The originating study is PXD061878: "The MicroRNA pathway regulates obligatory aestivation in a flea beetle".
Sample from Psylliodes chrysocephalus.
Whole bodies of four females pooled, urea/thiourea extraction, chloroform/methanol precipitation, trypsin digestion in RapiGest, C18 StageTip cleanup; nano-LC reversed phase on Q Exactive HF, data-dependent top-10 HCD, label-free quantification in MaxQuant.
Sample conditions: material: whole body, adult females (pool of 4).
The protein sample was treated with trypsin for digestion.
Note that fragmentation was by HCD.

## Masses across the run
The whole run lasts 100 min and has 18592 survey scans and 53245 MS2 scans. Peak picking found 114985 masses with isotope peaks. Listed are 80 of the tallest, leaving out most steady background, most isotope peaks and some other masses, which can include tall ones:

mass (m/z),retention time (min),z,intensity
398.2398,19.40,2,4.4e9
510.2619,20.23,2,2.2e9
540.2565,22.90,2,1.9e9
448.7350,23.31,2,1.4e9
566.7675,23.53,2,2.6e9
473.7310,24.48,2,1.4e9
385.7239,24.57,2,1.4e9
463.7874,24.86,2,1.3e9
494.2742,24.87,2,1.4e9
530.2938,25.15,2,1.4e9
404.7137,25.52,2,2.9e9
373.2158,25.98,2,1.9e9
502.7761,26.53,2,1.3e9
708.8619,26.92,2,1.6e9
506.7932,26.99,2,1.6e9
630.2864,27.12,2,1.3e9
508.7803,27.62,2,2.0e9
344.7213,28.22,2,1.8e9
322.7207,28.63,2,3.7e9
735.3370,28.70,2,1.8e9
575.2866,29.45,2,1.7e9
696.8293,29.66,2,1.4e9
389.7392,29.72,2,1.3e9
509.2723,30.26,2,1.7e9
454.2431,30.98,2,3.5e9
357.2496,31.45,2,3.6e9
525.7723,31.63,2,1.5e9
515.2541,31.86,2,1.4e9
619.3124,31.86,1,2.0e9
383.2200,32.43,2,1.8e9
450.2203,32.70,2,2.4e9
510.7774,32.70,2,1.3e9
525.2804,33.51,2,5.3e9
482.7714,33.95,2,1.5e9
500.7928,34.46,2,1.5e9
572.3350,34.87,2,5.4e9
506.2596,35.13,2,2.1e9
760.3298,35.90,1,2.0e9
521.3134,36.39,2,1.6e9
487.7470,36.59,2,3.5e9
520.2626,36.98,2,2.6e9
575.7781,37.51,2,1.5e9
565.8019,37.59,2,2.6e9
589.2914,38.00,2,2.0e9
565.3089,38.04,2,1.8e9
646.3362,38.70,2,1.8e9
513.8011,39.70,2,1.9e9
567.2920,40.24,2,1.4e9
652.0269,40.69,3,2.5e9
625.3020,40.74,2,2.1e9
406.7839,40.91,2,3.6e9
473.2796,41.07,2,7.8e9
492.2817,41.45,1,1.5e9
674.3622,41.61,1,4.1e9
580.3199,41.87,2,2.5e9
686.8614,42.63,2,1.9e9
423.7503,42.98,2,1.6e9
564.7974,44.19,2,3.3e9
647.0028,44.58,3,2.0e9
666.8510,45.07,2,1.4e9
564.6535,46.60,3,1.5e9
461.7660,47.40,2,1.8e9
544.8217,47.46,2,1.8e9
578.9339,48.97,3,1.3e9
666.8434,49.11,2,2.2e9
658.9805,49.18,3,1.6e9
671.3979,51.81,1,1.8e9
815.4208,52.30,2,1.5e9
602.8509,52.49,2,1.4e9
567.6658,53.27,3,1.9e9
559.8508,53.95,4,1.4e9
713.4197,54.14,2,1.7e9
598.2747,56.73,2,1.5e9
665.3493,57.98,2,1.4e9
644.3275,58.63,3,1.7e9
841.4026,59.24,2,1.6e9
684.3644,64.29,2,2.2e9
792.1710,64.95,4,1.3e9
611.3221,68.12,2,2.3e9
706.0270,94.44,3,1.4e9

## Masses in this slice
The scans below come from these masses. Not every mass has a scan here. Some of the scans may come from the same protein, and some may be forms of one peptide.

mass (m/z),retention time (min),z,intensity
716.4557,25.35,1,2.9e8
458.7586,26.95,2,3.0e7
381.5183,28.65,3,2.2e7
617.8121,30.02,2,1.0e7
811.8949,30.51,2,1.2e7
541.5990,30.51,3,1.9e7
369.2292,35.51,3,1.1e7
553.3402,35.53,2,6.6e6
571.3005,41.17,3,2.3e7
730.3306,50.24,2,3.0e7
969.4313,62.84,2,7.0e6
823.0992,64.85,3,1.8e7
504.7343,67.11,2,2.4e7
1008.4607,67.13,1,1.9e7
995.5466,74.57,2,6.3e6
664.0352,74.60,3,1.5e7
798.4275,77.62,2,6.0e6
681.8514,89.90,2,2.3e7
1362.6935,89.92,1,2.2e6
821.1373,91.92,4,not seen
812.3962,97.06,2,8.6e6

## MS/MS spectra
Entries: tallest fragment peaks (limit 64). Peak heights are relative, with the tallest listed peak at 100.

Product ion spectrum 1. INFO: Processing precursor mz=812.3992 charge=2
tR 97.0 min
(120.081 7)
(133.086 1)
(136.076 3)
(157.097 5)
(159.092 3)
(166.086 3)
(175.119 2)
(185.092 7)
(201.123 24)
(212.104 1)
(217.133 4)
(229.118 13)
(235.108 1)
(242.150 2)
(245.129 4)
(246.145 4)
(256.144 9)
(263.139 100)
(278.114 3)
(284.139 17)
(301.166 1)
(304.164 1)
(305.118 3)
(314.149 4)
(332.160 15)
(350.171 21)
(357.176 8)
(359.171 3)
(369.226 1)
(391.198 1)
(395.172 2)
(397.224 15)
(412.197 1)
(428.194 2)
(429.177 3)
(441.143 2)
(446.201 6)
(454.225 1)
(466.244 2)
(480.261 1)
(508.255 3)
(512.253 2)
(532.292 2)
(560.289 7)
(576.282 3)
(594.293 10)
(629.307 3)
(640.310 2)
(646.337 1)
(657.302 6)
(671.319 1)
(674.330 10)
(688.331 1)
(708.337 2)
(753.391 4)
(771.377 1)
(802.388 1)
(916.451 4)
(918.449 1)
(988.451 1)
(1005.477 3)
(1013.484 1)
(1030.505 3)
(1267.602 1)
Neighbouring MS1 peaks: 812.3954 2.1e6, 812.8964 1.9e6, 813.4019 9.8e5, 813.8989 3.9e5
Likeliest peptide: DLQPWLYNPFSPF
Confidence in the match: almost certain, 99%
From: Carboxylic ester hydrolase (PSYICH_LOCUS2120, A0A9P0CIA8)
Assignments: 166.086 [y1] | 263.139 [y2] | 350.171 [y3] | 594.293 [y5] | 708.337 [y6] | 1267.602 [y10] | 229.118 [b2] | 357.176 [b3] | 454.225 [b4] | 640.310 [b5] | 753.391 [b6] | 916.451 [b7] | 1030.505 [b8] | 245.129 [y2-H2O] | 332.160 [y3-H2O] | 576.282 [y5-H2O] | 1013.484 [b8-NH3] | 201.123 [a2] | 157.097 [int SP-CO] | 185.092 [int SP] | 212.104 [int NP] | 235.108 [int FS] | 242.150 [int LQ] | 256.144 [int PW-CO] | 278.114 [int YN] | 284.139 [int PW] | 359.171 [int NPF] | 391.198 [int LYN] | 397.224 [int PWL] | 412.197 [int QPW] | 446.201 [int NPFS] | 560.289 [int PWLY] | 674.330 [int PWLYN] | 771.377 [int PWLYNP] | 120.081 [immonium F] | 136.076 [immonium Y] | 159.092 [immonium W]

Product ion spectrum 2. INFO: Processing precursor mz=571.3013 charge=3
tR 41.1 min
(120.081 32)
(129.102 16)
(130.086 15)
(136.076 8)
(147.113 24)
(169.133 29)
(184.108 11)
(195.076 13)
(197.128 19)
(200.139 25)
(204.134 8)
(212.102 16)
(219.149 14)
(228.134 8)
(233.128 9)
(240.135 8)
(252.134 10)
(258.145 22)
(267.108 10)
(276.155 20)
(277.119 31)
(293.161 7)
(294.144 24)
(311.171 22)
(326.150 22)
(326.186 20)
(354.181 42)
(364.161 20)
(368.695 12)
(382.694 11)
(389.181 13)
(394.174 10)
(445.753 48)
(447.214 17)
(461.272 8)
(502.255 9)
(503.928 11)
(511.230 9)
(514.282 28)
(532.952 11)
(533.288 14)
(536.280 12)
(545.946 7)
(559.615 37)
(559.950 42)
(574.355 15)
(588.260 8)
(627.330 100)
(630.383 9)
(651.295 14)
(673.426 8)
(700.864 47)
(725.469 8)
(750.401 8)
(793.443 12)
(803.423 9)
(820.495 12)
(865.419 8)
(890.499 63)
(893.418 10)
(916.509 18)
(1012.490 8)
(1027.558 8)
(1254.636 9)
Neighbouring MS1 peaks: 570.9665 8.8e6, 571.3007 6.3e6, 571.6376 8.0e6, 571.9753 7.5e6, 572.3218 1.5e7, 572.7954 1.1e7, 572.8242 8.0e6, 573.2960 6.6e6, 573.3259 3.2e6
Likeliest peptide: NPVFPEHPYQLIEK isolated at M+1
Confidence in the match: almost certain, 99%
From: Carboxylic ester hydrolase (PSYICH_LOCUS2120, A0A9P0CIA8)
Assignments: 147.113 [y1] | 276.155 [y2] | 630.383 [y5] | 793.443 [y6] | 890.499 [y7] | 445.753 [y7++] | 1027.558 [y8] | 514.282 [y8++] | 627.330 [y10++] | 700.864 [y11++] | 750.401 [y12++] | 532.952 [y13+++] | 212.102 [b2] | 311.171 [b3] | 129.102 [y1-H2O] | 130.086 [y1-NH3] | 258.145 [y2-H2O] | 195.076 [b2-NH3] | 293.161 [b3-H2O] | 294.144 [b3-NH3] | 184.108 [a2] | 169.133 [int PV-CO] | 197.128 [int PV] | 267.108 [int EH] | 364.161 [int PEH] | 389.181 [int PYQ] | 511.230 [int FPEH] | 120.081 [immonium F] | 136.076 [immonium Y] | 533.288 [y13+++ isotope]

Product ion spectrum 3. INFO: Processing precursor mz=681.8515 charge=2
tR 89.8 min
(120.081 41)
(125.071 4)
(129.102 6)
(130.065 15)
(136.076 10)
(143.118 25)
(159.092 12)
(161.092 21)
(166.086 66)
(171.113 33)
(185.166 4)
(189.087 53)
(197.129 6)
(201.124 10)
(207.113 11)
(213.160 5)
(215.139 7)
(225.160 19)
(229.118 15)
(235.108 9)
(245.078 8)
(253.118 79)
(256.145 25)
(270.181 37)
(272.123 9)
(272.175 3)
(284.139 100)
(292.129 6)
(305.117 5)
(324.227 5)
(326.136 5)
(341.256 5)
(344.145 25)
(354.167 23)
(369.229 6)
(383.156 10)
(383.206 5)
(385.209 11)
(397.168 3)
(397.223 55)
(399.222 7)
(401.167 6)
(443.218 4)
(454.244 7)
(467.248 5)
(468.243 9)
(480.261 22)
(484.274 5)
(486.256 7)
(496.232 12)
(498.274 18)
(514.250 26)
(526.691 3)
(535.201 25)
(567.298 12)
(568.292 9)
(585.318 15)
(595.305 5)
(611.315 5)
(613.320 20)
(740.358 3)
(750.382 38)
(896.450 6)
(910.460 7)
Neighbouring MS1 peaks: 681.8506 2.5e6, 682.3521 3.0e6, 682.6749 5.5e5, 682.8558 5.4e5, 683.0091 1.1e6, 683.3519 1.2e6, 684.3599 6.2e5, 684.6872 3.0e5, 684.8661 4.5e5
Likeliest peptide: GLVEDVPWITSF
Confidence in the match: almost certain, 99%
From: Carboxylic ester hydrolase (PSYICH_LOCUS2120, A0A9P0CIA8)
Assignments: 166.086 [y1] | 253.118 [y2] | 354.167 [y3] | 467.248 [y4] | 750.382 [y6] | 171.113 [b2] | 270.181 [b3] | 399.222 [b4] | 514.250 [b5] | 613.320 [b6] | 896.450 [b8] | 235.108 [y2-H2O] | 595.305 [b6-H2O] | 143.118 [a2] | 486.256 [a5] | 161.092 [int TS-CO] | 185.166 [int LV-CO] | 189.087 [int TS] | 197.129 [int VP] | 201.124 [int VE-CO] | 213.160 [int LV] | 215.139 [int IT] | 229.118 [int VE] | 245.078 [int ED] | 256.145 [int PW-CO] | 284.139 [int PW] | 326.136 [int VED-H2O] | 344.145 [int VED] | 383.206 [int VPW] | 397.223 [int PWI] | 498.274 [int PWIT] | 120.081 [immonium F] | 159.092 [immonium W]

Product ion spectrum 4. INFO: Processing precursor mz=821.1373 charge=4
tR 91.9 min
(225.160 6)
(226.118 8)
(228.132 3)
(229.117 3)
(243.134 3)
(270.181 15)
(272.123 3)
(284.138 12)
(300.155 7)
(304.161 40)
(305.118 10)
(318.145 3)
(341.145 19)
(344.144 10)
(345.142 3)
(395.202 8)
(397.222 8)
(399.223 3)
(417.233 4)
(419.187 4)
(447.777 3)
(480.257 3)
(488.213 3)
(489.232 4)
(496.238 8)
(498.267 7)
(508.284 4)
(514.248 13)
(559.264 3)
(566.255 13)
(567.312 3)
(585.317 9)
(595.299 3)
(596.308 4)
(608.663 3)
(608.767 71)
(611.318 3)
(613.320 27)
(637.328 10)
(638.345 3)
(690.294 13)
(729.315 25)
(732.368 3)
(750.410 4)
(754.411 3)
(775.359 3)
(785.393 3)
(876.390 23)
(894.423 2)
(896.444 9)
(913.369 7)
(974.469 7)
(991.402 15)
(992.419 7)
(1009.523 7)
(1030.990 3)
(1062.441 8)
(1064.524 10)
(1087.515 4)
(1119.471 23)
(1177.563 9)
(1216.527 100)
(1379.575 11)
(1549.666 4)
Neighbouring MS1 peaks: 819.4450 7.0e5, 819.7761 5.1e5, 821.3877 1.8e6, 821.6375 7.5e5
Compared with scan 3, this peptide measures about 1918.83 Da heavier. The peaks in common include that scan's b3, b4, b5, b6 and b8.
Likeliest peptide: GLVEDVPWITSFTSAEGLYPGADFYFDER
Confidence in the match: almost certain, 99%
From: Carboxylic ester hydrolase (PSYICH_LOCUS2120, A0A9P0CIA8)
Assignments: 304.161 [y2] | 419.187 [y3] | 566.255 [y4] | 729.315 [y5] | 876.390 [y6] | 991.402 [y7] | 1062.441 [y8] | 1119.471 [y9] | 1216.527 [y10] | 608.767 [y10++] | 1379.575 [y11] | 690.294 [y11++] | 1549.666 [y13] | 775.359 [y13++] | 270.181 [b3] | 399.223 [b4] | 514.248 [b5] | 613.320 [b6] | 896.444 [b8] | 1009.523 [b9] | 496.238 [b5-H2O] | 595.299 [b6-H2O] | 226.118 [int PGA] | 229.117 [int VE] | 284.138 [int PW] | 300.155 [int EGL] | 318.145 [int YPG] | 341.145 [int PGAD] | 344.144 [int VED] | 397.222 [int PWI] | 488.213 [int PGADF] | 498.267 [int PWIT] | 732.368 [int PWITSF]

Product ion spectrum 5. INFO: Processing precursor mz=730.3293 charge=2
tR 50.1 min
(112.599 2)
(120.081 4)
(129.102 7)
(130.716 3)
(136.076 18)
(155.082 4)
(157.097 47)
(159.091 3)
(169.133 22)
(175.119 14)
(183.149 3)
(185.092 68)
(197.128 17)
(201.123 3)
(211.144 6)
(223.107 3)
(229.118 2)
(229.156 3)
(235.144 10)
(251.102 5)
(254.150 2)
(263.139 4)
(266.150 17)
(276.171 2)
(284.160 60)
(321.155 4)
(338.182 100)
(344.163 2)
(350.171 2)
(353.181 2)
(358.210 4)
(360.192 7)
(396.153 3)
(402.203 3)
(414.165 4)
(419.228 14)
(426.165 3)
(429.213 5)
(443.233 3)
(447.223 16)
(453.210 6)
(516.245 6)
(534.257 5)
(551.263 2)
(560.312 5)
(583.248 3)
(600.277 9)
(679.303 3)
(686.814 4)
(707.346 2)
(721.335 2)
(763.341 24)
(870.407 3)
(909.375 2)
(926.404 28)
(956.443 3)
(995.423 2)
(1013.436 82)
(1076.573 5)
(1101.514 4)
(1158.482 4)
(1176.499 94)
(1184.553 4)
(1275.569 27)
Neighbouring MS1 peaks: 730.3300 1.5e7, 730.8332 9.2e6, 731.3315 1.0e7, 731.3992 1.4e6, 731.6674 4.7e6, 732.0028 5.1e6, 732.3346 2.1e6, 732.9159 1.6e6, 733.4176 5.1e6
Likeliest peptide: SPVYSYYFDYR
Confidence in the match: almost certain, 99%
From: Carboxylic ester hydrolase (PSYICH_LOCUS2120, A0A9P0CIA8)
Assignments: 175.119 [y1] | 338.182 [y2] | 453.210 [y3] | 600.277 [y4] | 763.341 [y5] | 926.404 [y6] | 1013.436 [y7] | 1176.499 [y8] | 1275.569 [y9] | 686.814 [y10++] | 185.092 [b2] | 284.160 [b3] | 447.223 [b4] | 534.257 [b5] | 321.155 [y2-NH3] | 583.248 [y4-NH3] | 909.375 [y6-NH3] | 995.423 [y7-H2O] | 1158.482 [y8-H2O] | 266.150 [b3-H2O] | 429.213 [b4-H2O] | 516.245 [b5-H2O] | 679.303 [b6-H2O] | 157.097 [a2] | 419.228 [a4] | 169.133 [int PV-CO] | 197.128 [int PV] | 223.107 [int YS-CO] | 235.144 [int VY-CO] | 251.102 [int YS] | 263.139 [int VY] | 350.171 [int VYS] | 360.192 [int PVY] | 396.153 [int YSY-H2O] | 414.165 [int YSY] | 426.165 [int YFD] | 120.081 [immonium F] | 136.076 [immonium Y]

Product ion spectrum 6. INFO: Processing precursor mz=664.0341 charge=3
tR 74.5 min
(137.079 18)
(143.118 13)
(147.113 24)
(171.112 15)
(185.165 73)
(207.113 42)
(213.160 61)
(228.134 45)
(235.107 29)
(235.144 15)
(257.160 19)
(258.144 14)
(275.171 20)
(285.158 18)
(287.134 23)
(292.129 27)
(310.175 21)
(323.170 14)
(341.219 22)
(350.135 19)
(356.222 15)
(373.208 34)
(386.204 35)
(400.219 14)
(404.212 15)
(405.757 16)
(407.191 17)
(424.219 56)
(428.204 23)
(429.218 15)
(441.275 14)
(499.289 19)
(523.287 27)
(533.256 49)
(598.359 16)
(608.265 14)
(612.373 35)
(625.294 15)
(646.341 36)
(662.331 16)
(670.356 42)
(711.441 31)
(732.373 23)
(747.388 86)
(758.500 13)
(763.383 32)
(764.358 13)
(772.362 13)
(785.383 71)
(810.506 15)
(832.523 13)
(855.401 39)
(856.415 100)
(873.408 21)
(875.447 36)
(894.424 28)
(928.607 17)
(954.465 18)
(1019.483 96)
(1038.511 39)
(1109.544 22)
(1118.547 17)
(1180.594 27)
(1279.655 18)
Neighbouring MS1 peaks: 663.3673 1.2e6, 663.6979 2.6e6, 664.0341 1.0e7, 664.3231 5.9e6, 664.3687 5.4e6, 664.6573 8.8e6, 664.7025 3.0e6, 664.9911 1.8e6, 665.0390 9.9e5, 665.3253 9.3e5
Likeliest peptide: VLLTNAVVAAYQTIEEQK
Confidence in the match: almost certain, 99%
From: Protein unzipped (PSYICH_LOCUS7300, A0A9P0GDB5)
Assignments: 147.113 [y1] | 275.171 [y2] | 404.212 [y3] | 533.256 [y4] | 646.341 [y5] | 747.388 [y6] | 875.447 [y7] | 1038.511 [y8] | 1109.544 [y9] | 1180.594 [y10] | 1279.655 [y11] | 213.160 [b2] | 612.373 [b6] | 711.441 [b7] | 810.506 [b8] | 257.160 [y2-H2O] | 258.144 [y2-NH3] | 386.204 [y3-H2O] | 429.218 [y7-H2O++] | 185.165 [a2] | 285.158 [int NAV] | 287.134 [int TNA] | 341.219 [int AVVA] | 400.219 [int LTNA]

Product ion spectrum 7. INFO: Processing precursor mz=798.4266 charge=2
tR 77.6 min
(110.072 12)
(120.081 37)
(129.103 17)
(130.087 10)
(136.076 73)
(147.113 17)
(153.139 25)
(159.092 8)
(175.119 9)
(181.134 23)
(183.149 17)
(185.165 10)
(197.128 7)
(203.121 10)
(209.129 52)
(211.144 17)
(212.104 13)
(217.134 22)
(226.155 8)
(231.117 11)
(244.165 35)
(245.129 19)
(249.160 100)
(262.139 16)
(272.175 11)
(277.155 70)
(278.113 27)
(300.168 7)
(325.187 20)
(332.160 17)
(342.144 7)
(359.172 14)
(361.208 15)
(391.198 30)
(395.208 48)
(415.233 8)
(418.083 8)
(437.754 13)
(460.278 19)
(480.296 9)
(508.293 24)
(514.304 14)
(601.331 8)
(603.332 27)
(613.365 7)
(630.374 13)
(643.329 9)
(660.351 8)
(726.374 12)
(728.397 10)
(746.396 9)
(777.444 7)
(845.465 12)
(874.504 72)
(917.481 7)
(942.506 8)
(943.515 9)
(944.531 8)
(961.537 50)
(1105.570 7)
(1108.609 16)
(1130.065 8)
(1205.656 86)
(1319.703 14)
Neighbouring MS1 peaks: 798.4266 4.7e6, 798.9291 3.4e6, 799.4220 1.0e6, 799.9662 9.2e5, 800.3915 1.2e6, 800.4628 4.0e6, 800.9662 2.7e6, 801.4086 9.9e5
Likeliest peptide: LYNPFSPFGLVVDK
Confidence in the match: almost certain, 99%
From: Carboxylic ester hydrolase (PSYICH_LOCUS2120, A0A9P0CIA8)
Assignments: 147.113 [y1] | 262.139 [y2] | 361.208 [y3] | 460.278 [y4] | 777.444 [y7] | 874.504 [y8] | 437.754 [y8++] | 961.537 [y9] | 1108.609 [y10] | 1205.656 [y11] | 603.332 [y11++] | 1319.703 [y12] | 660.351 [y12++] | 277.155 [b2] | 391.198 [b3] | 129.103 [y1-H2O] | 130.087 [y1-NH3] | 943.515 [y9-H2O] | 249.160 [a2] | 212.104 [int NP] | 217.134 [int PF-CO] | 245.129 [int PF] | 278.113 [int YN] | 332.160 [int PFS] | 359.172 [int NPF] | 415.233 [int PFGL] | 514.304 [int PFGLV] | 120.081 [immonium F] | 136.076 [immonium Y]

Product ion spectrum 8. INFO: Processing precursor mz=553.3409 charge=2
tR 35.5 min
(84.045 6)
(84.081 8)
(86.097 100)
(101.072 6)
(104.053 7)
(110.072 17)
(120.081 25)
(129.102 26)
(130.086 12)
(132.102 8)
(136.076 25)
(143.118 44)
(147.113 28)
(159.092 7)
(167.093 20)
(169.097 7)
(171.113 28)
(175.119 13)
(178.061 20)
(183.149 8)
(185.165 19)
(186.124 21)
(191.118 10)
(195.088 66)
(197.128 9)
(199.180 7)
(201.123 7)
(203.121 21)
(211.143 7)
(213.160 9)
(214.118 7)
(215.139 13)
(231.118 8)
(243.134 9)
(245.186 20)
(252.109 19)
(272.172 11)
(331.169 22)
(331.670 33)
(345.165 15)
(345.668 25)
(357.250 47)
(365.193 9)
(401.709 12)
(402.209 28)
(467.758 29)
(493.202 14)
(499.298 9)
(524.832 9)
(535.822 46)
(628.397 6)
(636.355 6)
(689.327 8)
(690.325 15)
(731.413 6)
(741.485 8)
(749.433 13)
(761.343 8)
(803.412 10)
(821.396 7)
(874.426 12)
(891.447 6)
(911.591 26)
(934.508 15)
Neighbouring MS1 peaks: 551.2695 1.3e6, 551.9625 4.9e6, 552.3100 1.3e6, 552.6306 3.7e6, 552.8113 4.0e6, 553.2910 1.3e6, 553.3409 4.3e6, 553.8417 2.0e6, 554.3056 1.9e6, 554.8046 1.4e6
Likeliest peptide: GHGLLTGLPLK
Confidence in the match: almost certain, 99%
From: Protein unzipped (PSYICH_LOCUS7300, A0A9P0GDB5)
Assignments: 147.113 [y1] | 357.250 [y3] | 628.397 [y6] | 741.485 [y7] | 911.591 [y9] | 524.832 [y10++] | 195.088 [b2] | 252.109 [b3] | 365.193 [b4] | 636.355 [b7] | 749.433 [b8] | 129.102 [y1-H2O] | 130.086 [y1-NH3] | 731.413 [b8-H2O] | 167.093 [a2] | 84.081 [immonium K-NH3] | 86.097 [immonium L/I] | 110.072 [immonium H]

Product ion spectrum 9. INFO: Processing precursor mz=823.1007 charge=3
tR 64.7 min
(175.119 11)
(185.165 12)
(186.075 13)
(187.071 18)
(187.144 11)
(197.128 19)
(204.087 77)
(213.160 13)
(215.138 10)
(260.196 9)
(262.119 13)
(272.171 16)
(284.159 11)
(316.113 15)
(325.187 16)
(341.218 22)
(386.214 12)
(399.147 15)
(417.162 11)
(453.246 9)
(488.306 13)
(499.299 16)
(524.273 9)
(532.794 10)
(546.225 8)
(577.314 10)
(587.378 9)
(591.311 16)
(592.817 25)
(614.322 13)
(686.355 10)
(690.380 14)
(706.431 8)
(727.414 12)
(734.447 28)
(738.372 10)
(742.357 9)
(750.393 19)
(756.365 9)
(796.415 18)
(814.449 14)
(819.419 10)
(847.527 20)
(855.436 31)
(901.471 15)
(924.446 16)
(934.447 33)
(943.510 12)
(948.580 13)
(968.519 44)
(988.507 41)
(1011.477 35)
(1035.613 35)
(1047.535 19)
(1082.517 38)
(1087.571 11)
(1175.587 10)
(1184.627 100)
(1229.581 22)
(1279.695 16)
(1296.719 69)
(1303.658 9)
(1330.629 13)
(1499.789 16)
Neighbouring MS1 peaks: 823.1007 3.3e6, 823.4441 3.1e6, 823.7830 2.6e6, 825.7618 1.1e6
Likeliest peptide: ILHYNDVIPVQQLDEVSSEIR
Confidence in the match: almost certain, 99%
From: Carboxylic ester hydrolase (PSYICH_LOCUS2120, A0A9P0CIA8)
Assignments: 175.119 [y1] | 591.311 [y5] | 690.380 [y6] | 819.419 [y7] | 934.447 [y8] | 1047.535 [y9] | 524.273 [y9++] | 1175.587 [y10] | 1303.658 [y11] | 1499.789 [y13] | 750.393 [y13++] | 756.365 [b6] | 855.436 [b7] | 968.519 [b8] | 738.372 [b6-H2O] | 325.187 [int PVQ] | 453.246 [int PVQQ]

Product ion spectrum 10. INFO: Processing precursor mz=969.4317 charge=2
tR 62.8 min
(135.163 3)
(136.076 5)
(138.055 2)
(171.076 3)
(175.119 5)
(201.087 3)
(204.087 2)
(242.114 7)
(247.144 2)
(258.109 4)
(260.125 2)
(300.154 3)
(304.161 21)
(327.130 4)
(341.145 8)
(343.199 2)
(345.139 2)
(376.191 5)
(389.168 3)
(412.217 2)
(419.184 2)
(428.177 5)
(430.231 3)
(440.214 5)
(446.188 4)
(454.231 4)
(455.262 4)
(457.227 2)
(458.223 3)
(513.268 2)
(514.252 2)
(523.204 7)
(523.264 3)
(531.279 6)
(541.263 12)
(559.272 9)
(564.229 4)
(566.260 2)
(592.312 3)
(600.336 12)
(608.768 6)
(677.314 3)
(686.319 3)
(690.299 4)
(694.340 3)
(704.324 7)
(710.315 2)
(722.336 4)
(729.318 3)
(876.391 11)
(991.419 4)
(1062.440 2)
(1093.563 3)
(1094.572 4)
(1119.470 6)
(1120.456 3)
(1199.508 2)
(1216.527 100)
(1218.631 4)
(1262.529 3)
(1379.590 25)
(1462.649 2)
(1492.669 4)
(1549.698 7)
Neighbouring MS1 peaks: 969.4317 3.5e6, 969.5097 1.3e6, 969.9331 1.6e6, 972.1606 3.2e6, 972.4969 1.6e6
Relative to scan 4, this peptide measures about 1343.67 Da lighter. Shared peaks include scan 4's y7, y8, y9, y10, y10++, y11, y11++ and y13.
Likeliest peptide: TSAEGLYPGADFYFDER
Confidence in the match: almost certain, 99%
From: Carboxylic ester hydrolase (PSYICH_LOCUS2120, A0A9P0CIA8)
Assignments: 175.119 [y1] | 304.161 [y2] | 419.184 [y3] | 566.260 [y4] | 729.318 [y5] | 876.391 [y6] | 991.419 [y7] | 1062.440 [y8] | 1119.470 [y9] | 1216.527 [y10] | 608.768 [y10++] | 1379.590 [y11] | 690.299 [y11++] | 1492.669 [y12] | 1549.698 [y13] | 260.125 [b3] | 389.168 [b4] | 446.188 [b5] | 559.272 [b6] | 722.336 [b7] | 1199.508 [y10-NH3] | 171.076 [b2-H2O] | 242.114 [b3-H2O] | 428.177 [b5-H2O] | 541.263 [b6-H2O] | 704.324 [b7-H2O] | 531.279 [a6] | 694.340 [a7] | 201.087 [int AE] | 258.109 [int AEG] | 300.154 [int EGL] | 341.145 [int PGAD] | 345.139 [int SAEG] | 136.076 [immonium Y]

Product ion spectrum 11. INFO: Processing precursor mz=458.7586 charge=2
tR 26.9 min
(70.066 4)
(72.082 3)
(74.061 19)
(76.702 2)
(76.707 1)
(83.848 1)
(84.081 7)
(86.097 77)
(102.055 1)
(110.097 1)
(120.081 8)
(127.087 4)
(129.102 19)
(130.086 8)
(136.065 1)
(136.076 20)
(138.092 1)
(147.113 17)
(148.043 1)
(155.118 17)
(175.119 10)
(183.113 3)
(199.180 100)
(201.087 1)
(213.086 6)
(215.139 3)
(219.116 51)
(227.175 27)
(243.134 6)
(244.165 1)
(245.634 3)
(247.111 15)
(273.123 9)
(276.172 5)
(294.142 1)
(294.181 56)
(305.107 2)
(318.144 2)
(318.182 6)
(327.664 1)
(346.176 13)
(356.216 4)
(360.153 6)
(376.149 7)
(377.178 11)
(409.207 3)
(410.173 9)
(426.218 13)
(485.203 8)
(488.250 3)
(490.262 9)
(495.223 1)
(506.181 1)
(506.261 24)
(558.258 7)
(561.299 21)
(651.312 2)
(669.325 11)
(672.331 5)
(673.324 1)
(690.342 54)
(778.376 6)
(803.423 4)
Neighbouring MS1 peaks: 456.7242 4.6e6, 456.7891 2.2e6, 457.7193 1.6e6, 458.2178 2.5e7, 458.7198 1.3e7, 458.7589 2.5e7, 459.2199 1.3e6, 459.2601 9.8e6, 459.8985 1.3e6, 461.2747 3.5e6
Likeliest peptide: LIEALSDR
Confidence in the match: almost certain, 99%
From: Carboxylic ester hydrolase (PSYICH_LOCUS2120, A0A9P0CIA8)
Assignments: 175.119 [y1] | 377.178 [y3] | 490.262 [y4] | 245.634 [y4++] | 561.299 [y5] | 690.342 [y6] | 803.423 [y7] | 227.175 [b2] | 356.216 [b3] | 273.123 [y2-NH3] | 360.153 [y3-NH3] | 672.331 [y6-H2O] | 199.180 [a2] | 201.087 [int EA] | 215.139 [int IE-CO] | 243.134 [int IE] | 86.097 [immonium L/I] | 102.055 [immonium E]
Looks chimeric with: M(ox)VYPDFK (2+, m/z 458.22): 147.113 [y1] | 247.111 [b2] | 294.181 [y2] | 409.207 [y3] | 410.173 [b3] | 506.261 [y4] | 669.325 [y5]

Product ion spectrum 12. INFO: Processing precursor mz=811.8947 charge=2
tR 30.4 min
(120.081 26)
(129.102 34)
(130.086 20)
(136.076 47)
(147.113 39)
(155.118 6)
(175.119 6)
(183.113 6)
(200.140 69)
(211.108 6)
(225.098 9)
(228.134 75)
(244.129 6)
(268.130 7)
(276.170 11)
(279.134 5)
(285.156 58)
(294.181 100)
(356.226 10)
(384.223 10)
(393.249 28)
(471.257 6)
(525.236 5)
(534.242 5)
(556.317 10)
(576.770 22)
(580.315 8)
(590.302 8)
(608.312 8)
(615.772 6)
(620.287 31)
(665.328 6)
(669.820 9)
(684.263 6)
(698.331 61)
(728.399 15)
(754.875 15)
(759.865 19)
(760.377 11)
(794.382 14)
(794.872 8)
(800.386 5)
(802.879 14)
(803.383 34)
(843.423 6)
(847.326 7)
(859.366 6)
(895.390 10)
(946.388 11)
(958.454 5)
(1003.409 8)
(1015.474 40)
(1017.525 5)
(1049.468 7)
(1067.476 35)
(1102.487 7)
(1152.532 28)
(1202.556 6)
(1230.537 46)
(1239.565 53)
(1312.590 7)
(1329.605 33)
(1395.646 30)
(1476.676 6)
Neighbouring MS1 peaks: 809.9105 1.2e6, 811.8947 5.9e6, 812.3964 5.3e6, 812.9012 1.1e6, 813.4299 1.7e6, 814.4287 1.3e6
Likeliest peptide: NIGVSHGDDTAYVFK
Confidence in the match: almost certain, 99%
From: Carboxylic ester hydrolase (PSYICH_LOCUS2120, A0A9P0CIA8)
Assignments: 147.113 [y1] | 294.181 [y2] | 393.249 [y3] | 556.317 [y4] | 728.399 [y6] | 843.423 [y7] | 958.454 [y8] | 1015.474 [y9] | 1152.532 [y10] | 576.770 [y10++] | 1239.565 [y11] | 620.287 [y11++] | 669.820 [y12++] | 1395.646 [y13] | 698.331 [y13++] | 754.875 [y14++] | 228.134 [b2] | 285.156 [b3] | 384.223 [b4] | 471.257 [b5] | 608.312 [b6] | 895.390 [b9] | 1067.476 [b11] | 534.242 [b11++] | 1230.537 [b12] | 615.772 [b12++] | 1329.605 [b13] | 1476.676 [b14] | 129.102 [y1-H2O] | 130.086 [y1-NH3] | 276.170 [y2-H2O] | 211.108 [b2-NH3] | 268.130 [b3-NH3] | 590.302 [b6-H2O] | 1049.468 [b11-H2O] | 525.236 [b11-H2O++] | 1312.590 [b13-NH3] | 200.140 [a2] | 356.226 [a4] | 803.383 [precursor-NH3++] | 225.098 [int SH] | 244.129 [int GVS] | 120.081 [immonium F] | 136.076 [immonium Y]

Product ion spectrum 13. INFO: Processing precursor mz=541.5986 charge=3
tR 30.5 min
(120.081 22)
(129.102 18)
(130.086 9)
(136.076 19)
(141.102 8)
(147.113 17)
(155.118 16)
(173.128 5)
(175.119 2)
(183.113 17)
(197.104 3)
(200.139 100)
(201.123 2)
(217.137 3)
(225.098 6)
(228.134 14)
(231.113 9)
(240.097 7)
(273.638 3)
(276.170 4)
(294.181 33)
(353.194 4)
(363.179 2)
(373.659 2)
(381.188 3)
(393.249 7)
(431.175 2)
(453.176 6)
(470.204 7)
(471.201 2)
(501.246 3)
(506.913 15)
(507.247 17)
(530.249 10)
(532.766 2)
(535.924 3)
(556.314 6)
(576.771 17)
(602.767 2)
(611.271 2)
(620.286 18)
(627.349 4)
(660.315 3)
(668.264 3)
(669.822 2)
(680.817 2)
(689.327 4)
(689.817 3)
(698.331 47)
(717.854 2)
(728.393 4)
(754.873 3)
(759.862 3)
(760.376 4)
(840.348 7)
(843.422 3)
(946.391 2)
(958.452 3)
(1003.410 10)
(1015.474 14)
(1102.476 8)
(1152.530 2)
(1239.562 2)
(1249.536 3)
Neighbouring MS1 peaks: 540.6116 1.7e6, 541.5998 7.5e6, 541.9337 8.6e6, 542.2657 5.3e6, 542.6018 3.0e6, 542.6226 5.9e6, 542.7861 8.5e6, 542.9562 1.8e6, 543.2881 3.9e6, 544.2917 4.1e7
Same neutral mass as scan 12, in a different charge state and at about the same time. Recurring here: scan 12's y9, y10, y10++, y11, y11++, y12++, y13++ and y14++.
Likeliest peptide: NIGVSHGDDTAYVFK
Confidence in the match: almost certain, 99%
From: Carboxylic ester hydrolase (PSYICH_LOCUS2120, A0A9P0CIA8)
Assignments: 147.113 [y1] | 294.181 [y2] | 393.249 [y3] | 556.314 [y4] | 627.349 [y5] | 728.393 [y6] | 843.422 [y7] | 958.452 [y8] | 1015.474 [y9] | 1152.530 [y10] | 576.771 [y10++] | 1239.562 [y11] | 620.286 [y11++] | 669.822 [y12++] | 698.331 [y13++] | 754.873 [y14++] | 228.134 [b2] | 129.102 [y1-H2O] | 130.086 [y1-NH3] | 276.170 [y2-H2O] | 689.327 [y13-H2O++] | 689.817 [y13-NH3++] | 200.139 [a2] | 535.924 [precursor-NH3+++] | 197.104 [int SH-CO] | 225.098 [int SH] | 381.188 [int GVSH] | 120.081 [immonium F] | 136.076 [immonium Y]

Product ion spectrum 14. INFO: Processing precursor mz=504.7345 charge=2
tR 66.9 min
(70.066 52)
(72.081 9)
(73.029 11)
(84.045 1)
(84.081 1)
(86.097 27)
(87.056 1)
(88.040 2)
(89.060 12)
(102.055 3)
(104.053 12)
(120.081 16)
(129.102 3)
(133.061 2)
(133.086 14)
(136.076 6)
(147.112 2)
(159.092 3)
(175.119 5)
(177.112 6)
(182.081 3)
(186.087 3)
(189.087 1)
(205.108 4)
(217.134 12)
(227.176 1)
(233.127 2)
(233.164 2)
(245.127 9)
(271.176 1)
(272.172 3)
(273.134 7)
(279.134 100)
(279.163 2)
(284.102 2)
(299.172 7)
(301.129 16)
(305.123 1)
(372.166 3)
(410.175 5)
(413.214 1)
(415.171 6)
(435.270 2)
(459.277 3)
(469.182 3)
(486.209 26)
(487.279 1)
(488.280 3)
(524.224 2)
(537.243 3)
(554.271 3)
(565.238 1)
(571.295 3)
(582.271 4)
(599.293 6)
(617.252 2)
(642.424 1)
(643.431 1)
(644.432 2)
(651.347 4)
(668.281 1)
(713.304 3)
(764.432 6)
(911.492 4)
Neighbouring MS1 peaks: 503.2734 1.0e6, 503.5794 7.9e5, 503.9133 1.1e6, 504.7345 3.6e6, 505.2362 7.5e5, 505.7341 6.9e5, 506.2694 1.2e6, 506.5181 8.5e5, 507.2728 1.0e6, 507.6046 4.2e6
Likeliest peptide: NWNAIMPY
Confidence in the match: almost certain, 99%
From: Carboxylic ester hydrolase (PSYICH_LOCUS2120, A0A9P0CIA8)
Assignments: 182.081 [y1] | 279.134 [y2] | 410.175 [y3] | 301.129 [b2] | 415.171 [b3] | 486.209 [b4] | 599.293 [b5] | 284.102 [b2-NH3] | 469.182 [b4-NH3] | 582.271 [b5-NH3] | 713.304 [b6-NH3] | 87.056 [a1] | 273.134 [a2] | 571.295 [a5] | 186.087 [int NA] | 299.172 [int NAI] | 372.166 [int WNA] | 70.066 [immonium P] | 86.097 [immonium L/I] | 104.053 [immonium M] | 136.076 [immonium Y] | 159.092 [immonium W]

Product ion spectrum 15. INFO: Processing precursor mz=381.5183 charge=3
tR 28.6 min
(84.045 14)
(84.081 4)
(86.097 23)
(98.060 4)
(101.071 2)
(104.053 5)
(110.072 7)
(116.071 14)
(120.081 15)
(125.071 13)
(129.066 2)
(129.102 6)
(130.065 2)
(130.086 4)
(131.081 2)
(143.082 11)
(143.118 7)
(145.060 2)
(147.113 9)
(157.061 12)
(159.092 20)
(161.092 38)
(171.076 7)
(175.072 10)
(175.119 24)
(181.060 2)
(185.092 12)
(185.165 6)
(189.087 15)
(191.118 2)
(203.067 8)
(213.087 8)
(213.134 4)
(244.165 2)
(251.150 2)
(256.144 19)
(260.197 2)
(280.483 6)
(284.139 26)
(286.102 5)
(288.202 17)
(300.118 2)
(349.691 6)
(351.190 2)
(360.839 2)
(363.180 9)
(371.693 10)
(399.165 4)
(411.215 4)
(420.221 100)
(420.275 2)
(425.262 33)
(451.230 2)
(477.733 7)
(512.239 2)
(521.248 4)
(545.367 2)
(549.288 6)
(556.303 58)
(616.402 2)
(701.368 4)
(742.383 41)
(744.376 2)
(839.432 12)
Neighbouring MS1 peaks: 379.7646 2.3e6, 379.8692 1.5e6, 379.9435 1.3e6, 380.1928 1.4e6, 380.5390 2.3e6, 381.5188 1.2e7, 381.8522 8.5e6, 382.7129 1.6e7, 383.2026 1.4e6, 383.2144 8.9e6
Likeliest peptide: TSDPWMHLR
Confidence in the match: almost certain, 99%
From: Carboxylic ester hydrolase (PSYICH_LOCUS2120, A0A9P0CIA8)
Assignments: 175.119 [y1] | 288.202 [y2] | 425.262 [y3] | 213.134 [y3++] | 556.303 [y4] | 742.383 [y5] | 371.693 [y5++] | 839.432 [y6] | 420.221 [y6++] | 280.483 [y6+++] | 477.733 [y7++] | 521.248 [y8++] | 189.087 [b2] | 363.180 [y5-NH3++] | 512.239 [y8-H2O++] | 171.076 [b2-H2O] | 286.102 [b3-H2O] | 161.092 [a2] | 175.072 [int SD-CO] | 185.092 [int DP-CO] | 203.067 [int SD] | 213.087 [int DP] | 251.150 [int HL] | 256.144 [int PW-CO] | 284.139 [int PW] | 300.118 [int SDP] | 399.165 [int DPW] | 86.097 [immonium L/I] | 104.053 [immonium M] | 110.072 [immonium H] | 159.092 [immonium W]

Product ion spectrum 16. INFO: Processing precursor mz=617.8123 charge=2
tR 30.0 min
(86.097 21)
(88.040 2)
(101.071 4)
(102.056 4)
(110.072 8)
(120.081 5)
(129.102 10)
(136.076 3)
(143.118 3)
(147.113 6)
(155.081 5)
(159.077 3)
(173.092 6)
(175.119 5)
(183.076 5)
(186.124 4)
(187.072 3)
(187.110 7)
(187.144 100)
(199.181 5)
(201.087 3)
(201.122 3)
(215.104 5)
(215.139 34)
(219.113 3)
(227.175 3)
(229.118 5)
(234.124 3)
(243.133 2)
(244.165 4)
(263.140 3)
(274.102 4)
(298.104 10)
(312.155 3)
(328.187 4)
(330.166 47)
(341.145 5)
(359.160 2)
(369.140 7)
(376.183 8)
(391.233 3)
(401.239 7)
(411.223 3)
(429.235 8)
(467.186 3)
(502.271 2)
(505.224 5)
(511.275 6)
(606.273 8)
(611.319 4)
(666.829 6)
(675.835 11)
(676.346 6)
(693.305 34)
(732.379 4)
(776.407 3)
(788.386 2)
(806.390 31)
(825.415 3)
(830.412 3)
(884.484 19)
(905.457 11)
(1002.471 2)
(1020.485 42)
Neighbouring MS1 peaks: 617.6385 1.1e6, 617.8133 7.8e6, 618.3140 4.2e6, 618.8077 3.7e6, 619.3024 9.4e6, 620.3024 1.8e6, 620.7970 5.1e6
Likeliest peptide: TLDVLSTENDK
Confidence in the match: almost certain, 99%
From: Carboxylic ester hydrolase (PSYICH_LOCUS2120, A0A9P0CIA8)
Assignments: 147.113 [y1] | 376.183 [y3] | 505.224 [y4] | 606.273 [y5] | 693.305 [y6] | 806.390 [y7] | 905.457 [y8] | 1020.485 [y9] | 215.139 [b2] | 330.166 [b3] | 429.235 [b4] | 129.102 [y1-H2O] | 359.160 [y3-NH3] | 1002.471 [y9-H2O] | 312.155 [b3-H2O] | 411.223 [b4-H2O] | 187.144 [a2] | 401.239 [a4] | 201.122 [int LS] | 215.104 [int DV] | 229.118 [int LD] | 328.187 [int LDV] | 86.097 [immonium L/I] | 88.040 [immonium D] | 102.056 [immonium E]

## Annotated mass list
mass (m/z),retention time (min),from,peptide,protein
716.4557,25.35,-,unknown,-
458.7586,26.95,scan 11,LIEALSDR,Carboxylic ester hydrolase (A0A9P0CIA8)
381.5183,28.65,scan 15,TSDPWMHLR,Carboxylic ester hydrolase (A0A9P0CIA8)
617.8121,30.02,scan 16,TLDVLSTENDK,Carboxylic ester hydrolase (A0A9P0CIA8)
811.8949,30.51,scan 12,NIGVSHGDDTAYVFK,Carboxylic ester hydrolase (A0A9P0CIA8)
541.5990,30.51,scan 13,NIGVSHGDDTAYVFK,Carboxylic ester hydrolase (A0A9P0CIA8)
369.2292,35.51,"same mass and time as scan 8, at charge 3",GHGLLTGLPLK,Protein unzipped (A0A9P0GDB5)
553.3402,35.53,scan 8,GHGLLTGLPLK,Protein unzipped (A0A9P0GDB5)
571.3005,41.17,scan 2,NPVFPEHPYQLIEK isolated at M+1,Carboxylic ester hydrolase (A0A9P0CIA8)
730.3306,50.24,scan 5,SPVYSYYFDYR,Carboxylic ester hydrolase (A0A9P0CIA8)
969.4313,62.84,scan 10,TSAEGLYPGADFYFDER,Carboxylic ester hydrolase (A0A9P0CIA8)
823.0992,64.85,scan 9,ILHYNDVIPVQQLDEVSSEIR,Carboxylic ester hydrolase (A0A9P0CIA8)
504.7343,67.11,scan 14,NWNAIMPY,Carboxylic ester hydrolase (A0A9P0CIA8)
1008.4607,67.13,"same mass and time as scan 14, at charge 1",NWNAIMPY,Carboxylic ester hydrolase (A0A9P0CIA8)
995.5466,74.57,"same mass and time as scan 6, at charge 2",VLLTNAVVAAYQTIEEQK,Protein unzipped (A0A9P0GDB5)
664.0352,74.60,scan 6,VLLTNAVVAAYQTIEEQK,Protein unzipped (A0A9P0GDB5)
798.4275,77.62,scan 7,LYNPFSPFGLVVDK,Carboxylic ester hydrolase (A0A9P0CIA8)
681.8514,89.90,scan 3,GLVEDVPWITSF,Carboxylic ester hydrolase (A0A9P0CIA8)
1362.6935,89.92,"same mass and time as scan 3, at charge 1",GLVEDVPWITSF,Carboxylic ester hydrolase (A0A9P0CIA8)
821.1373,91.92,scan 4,GLVEDVPWITSFTSAEGLYPGADFYFDER,Carboxylic ester hydrolase (A0A9P0CIA8)
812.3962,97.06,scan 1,DLQPWLYNPFSPF,Carboxylic ester hydrolase (A0A9P0CIA8)

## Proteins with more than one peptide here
- Scans 1, 2, 3, 4, 5, 7, 9, 10, 11, 12, 13, 14, 15 and 16: 13 peptides of Carboxylic ester hydrolase (PSYICH_LOCUS2120, A0A9P0CIA8). These scans cover residues 284-302, 306-348, 355-383, 400-407, 426-436, 451-476 and 508-516 of its 555 residues.
- Scans 6 and 8: 2 peptides of Protein unzipped (PSYICH_LOCUS7300, A0A9P0GDB5). These scans cover residues 51-68 and 273-283 of its 476 residues.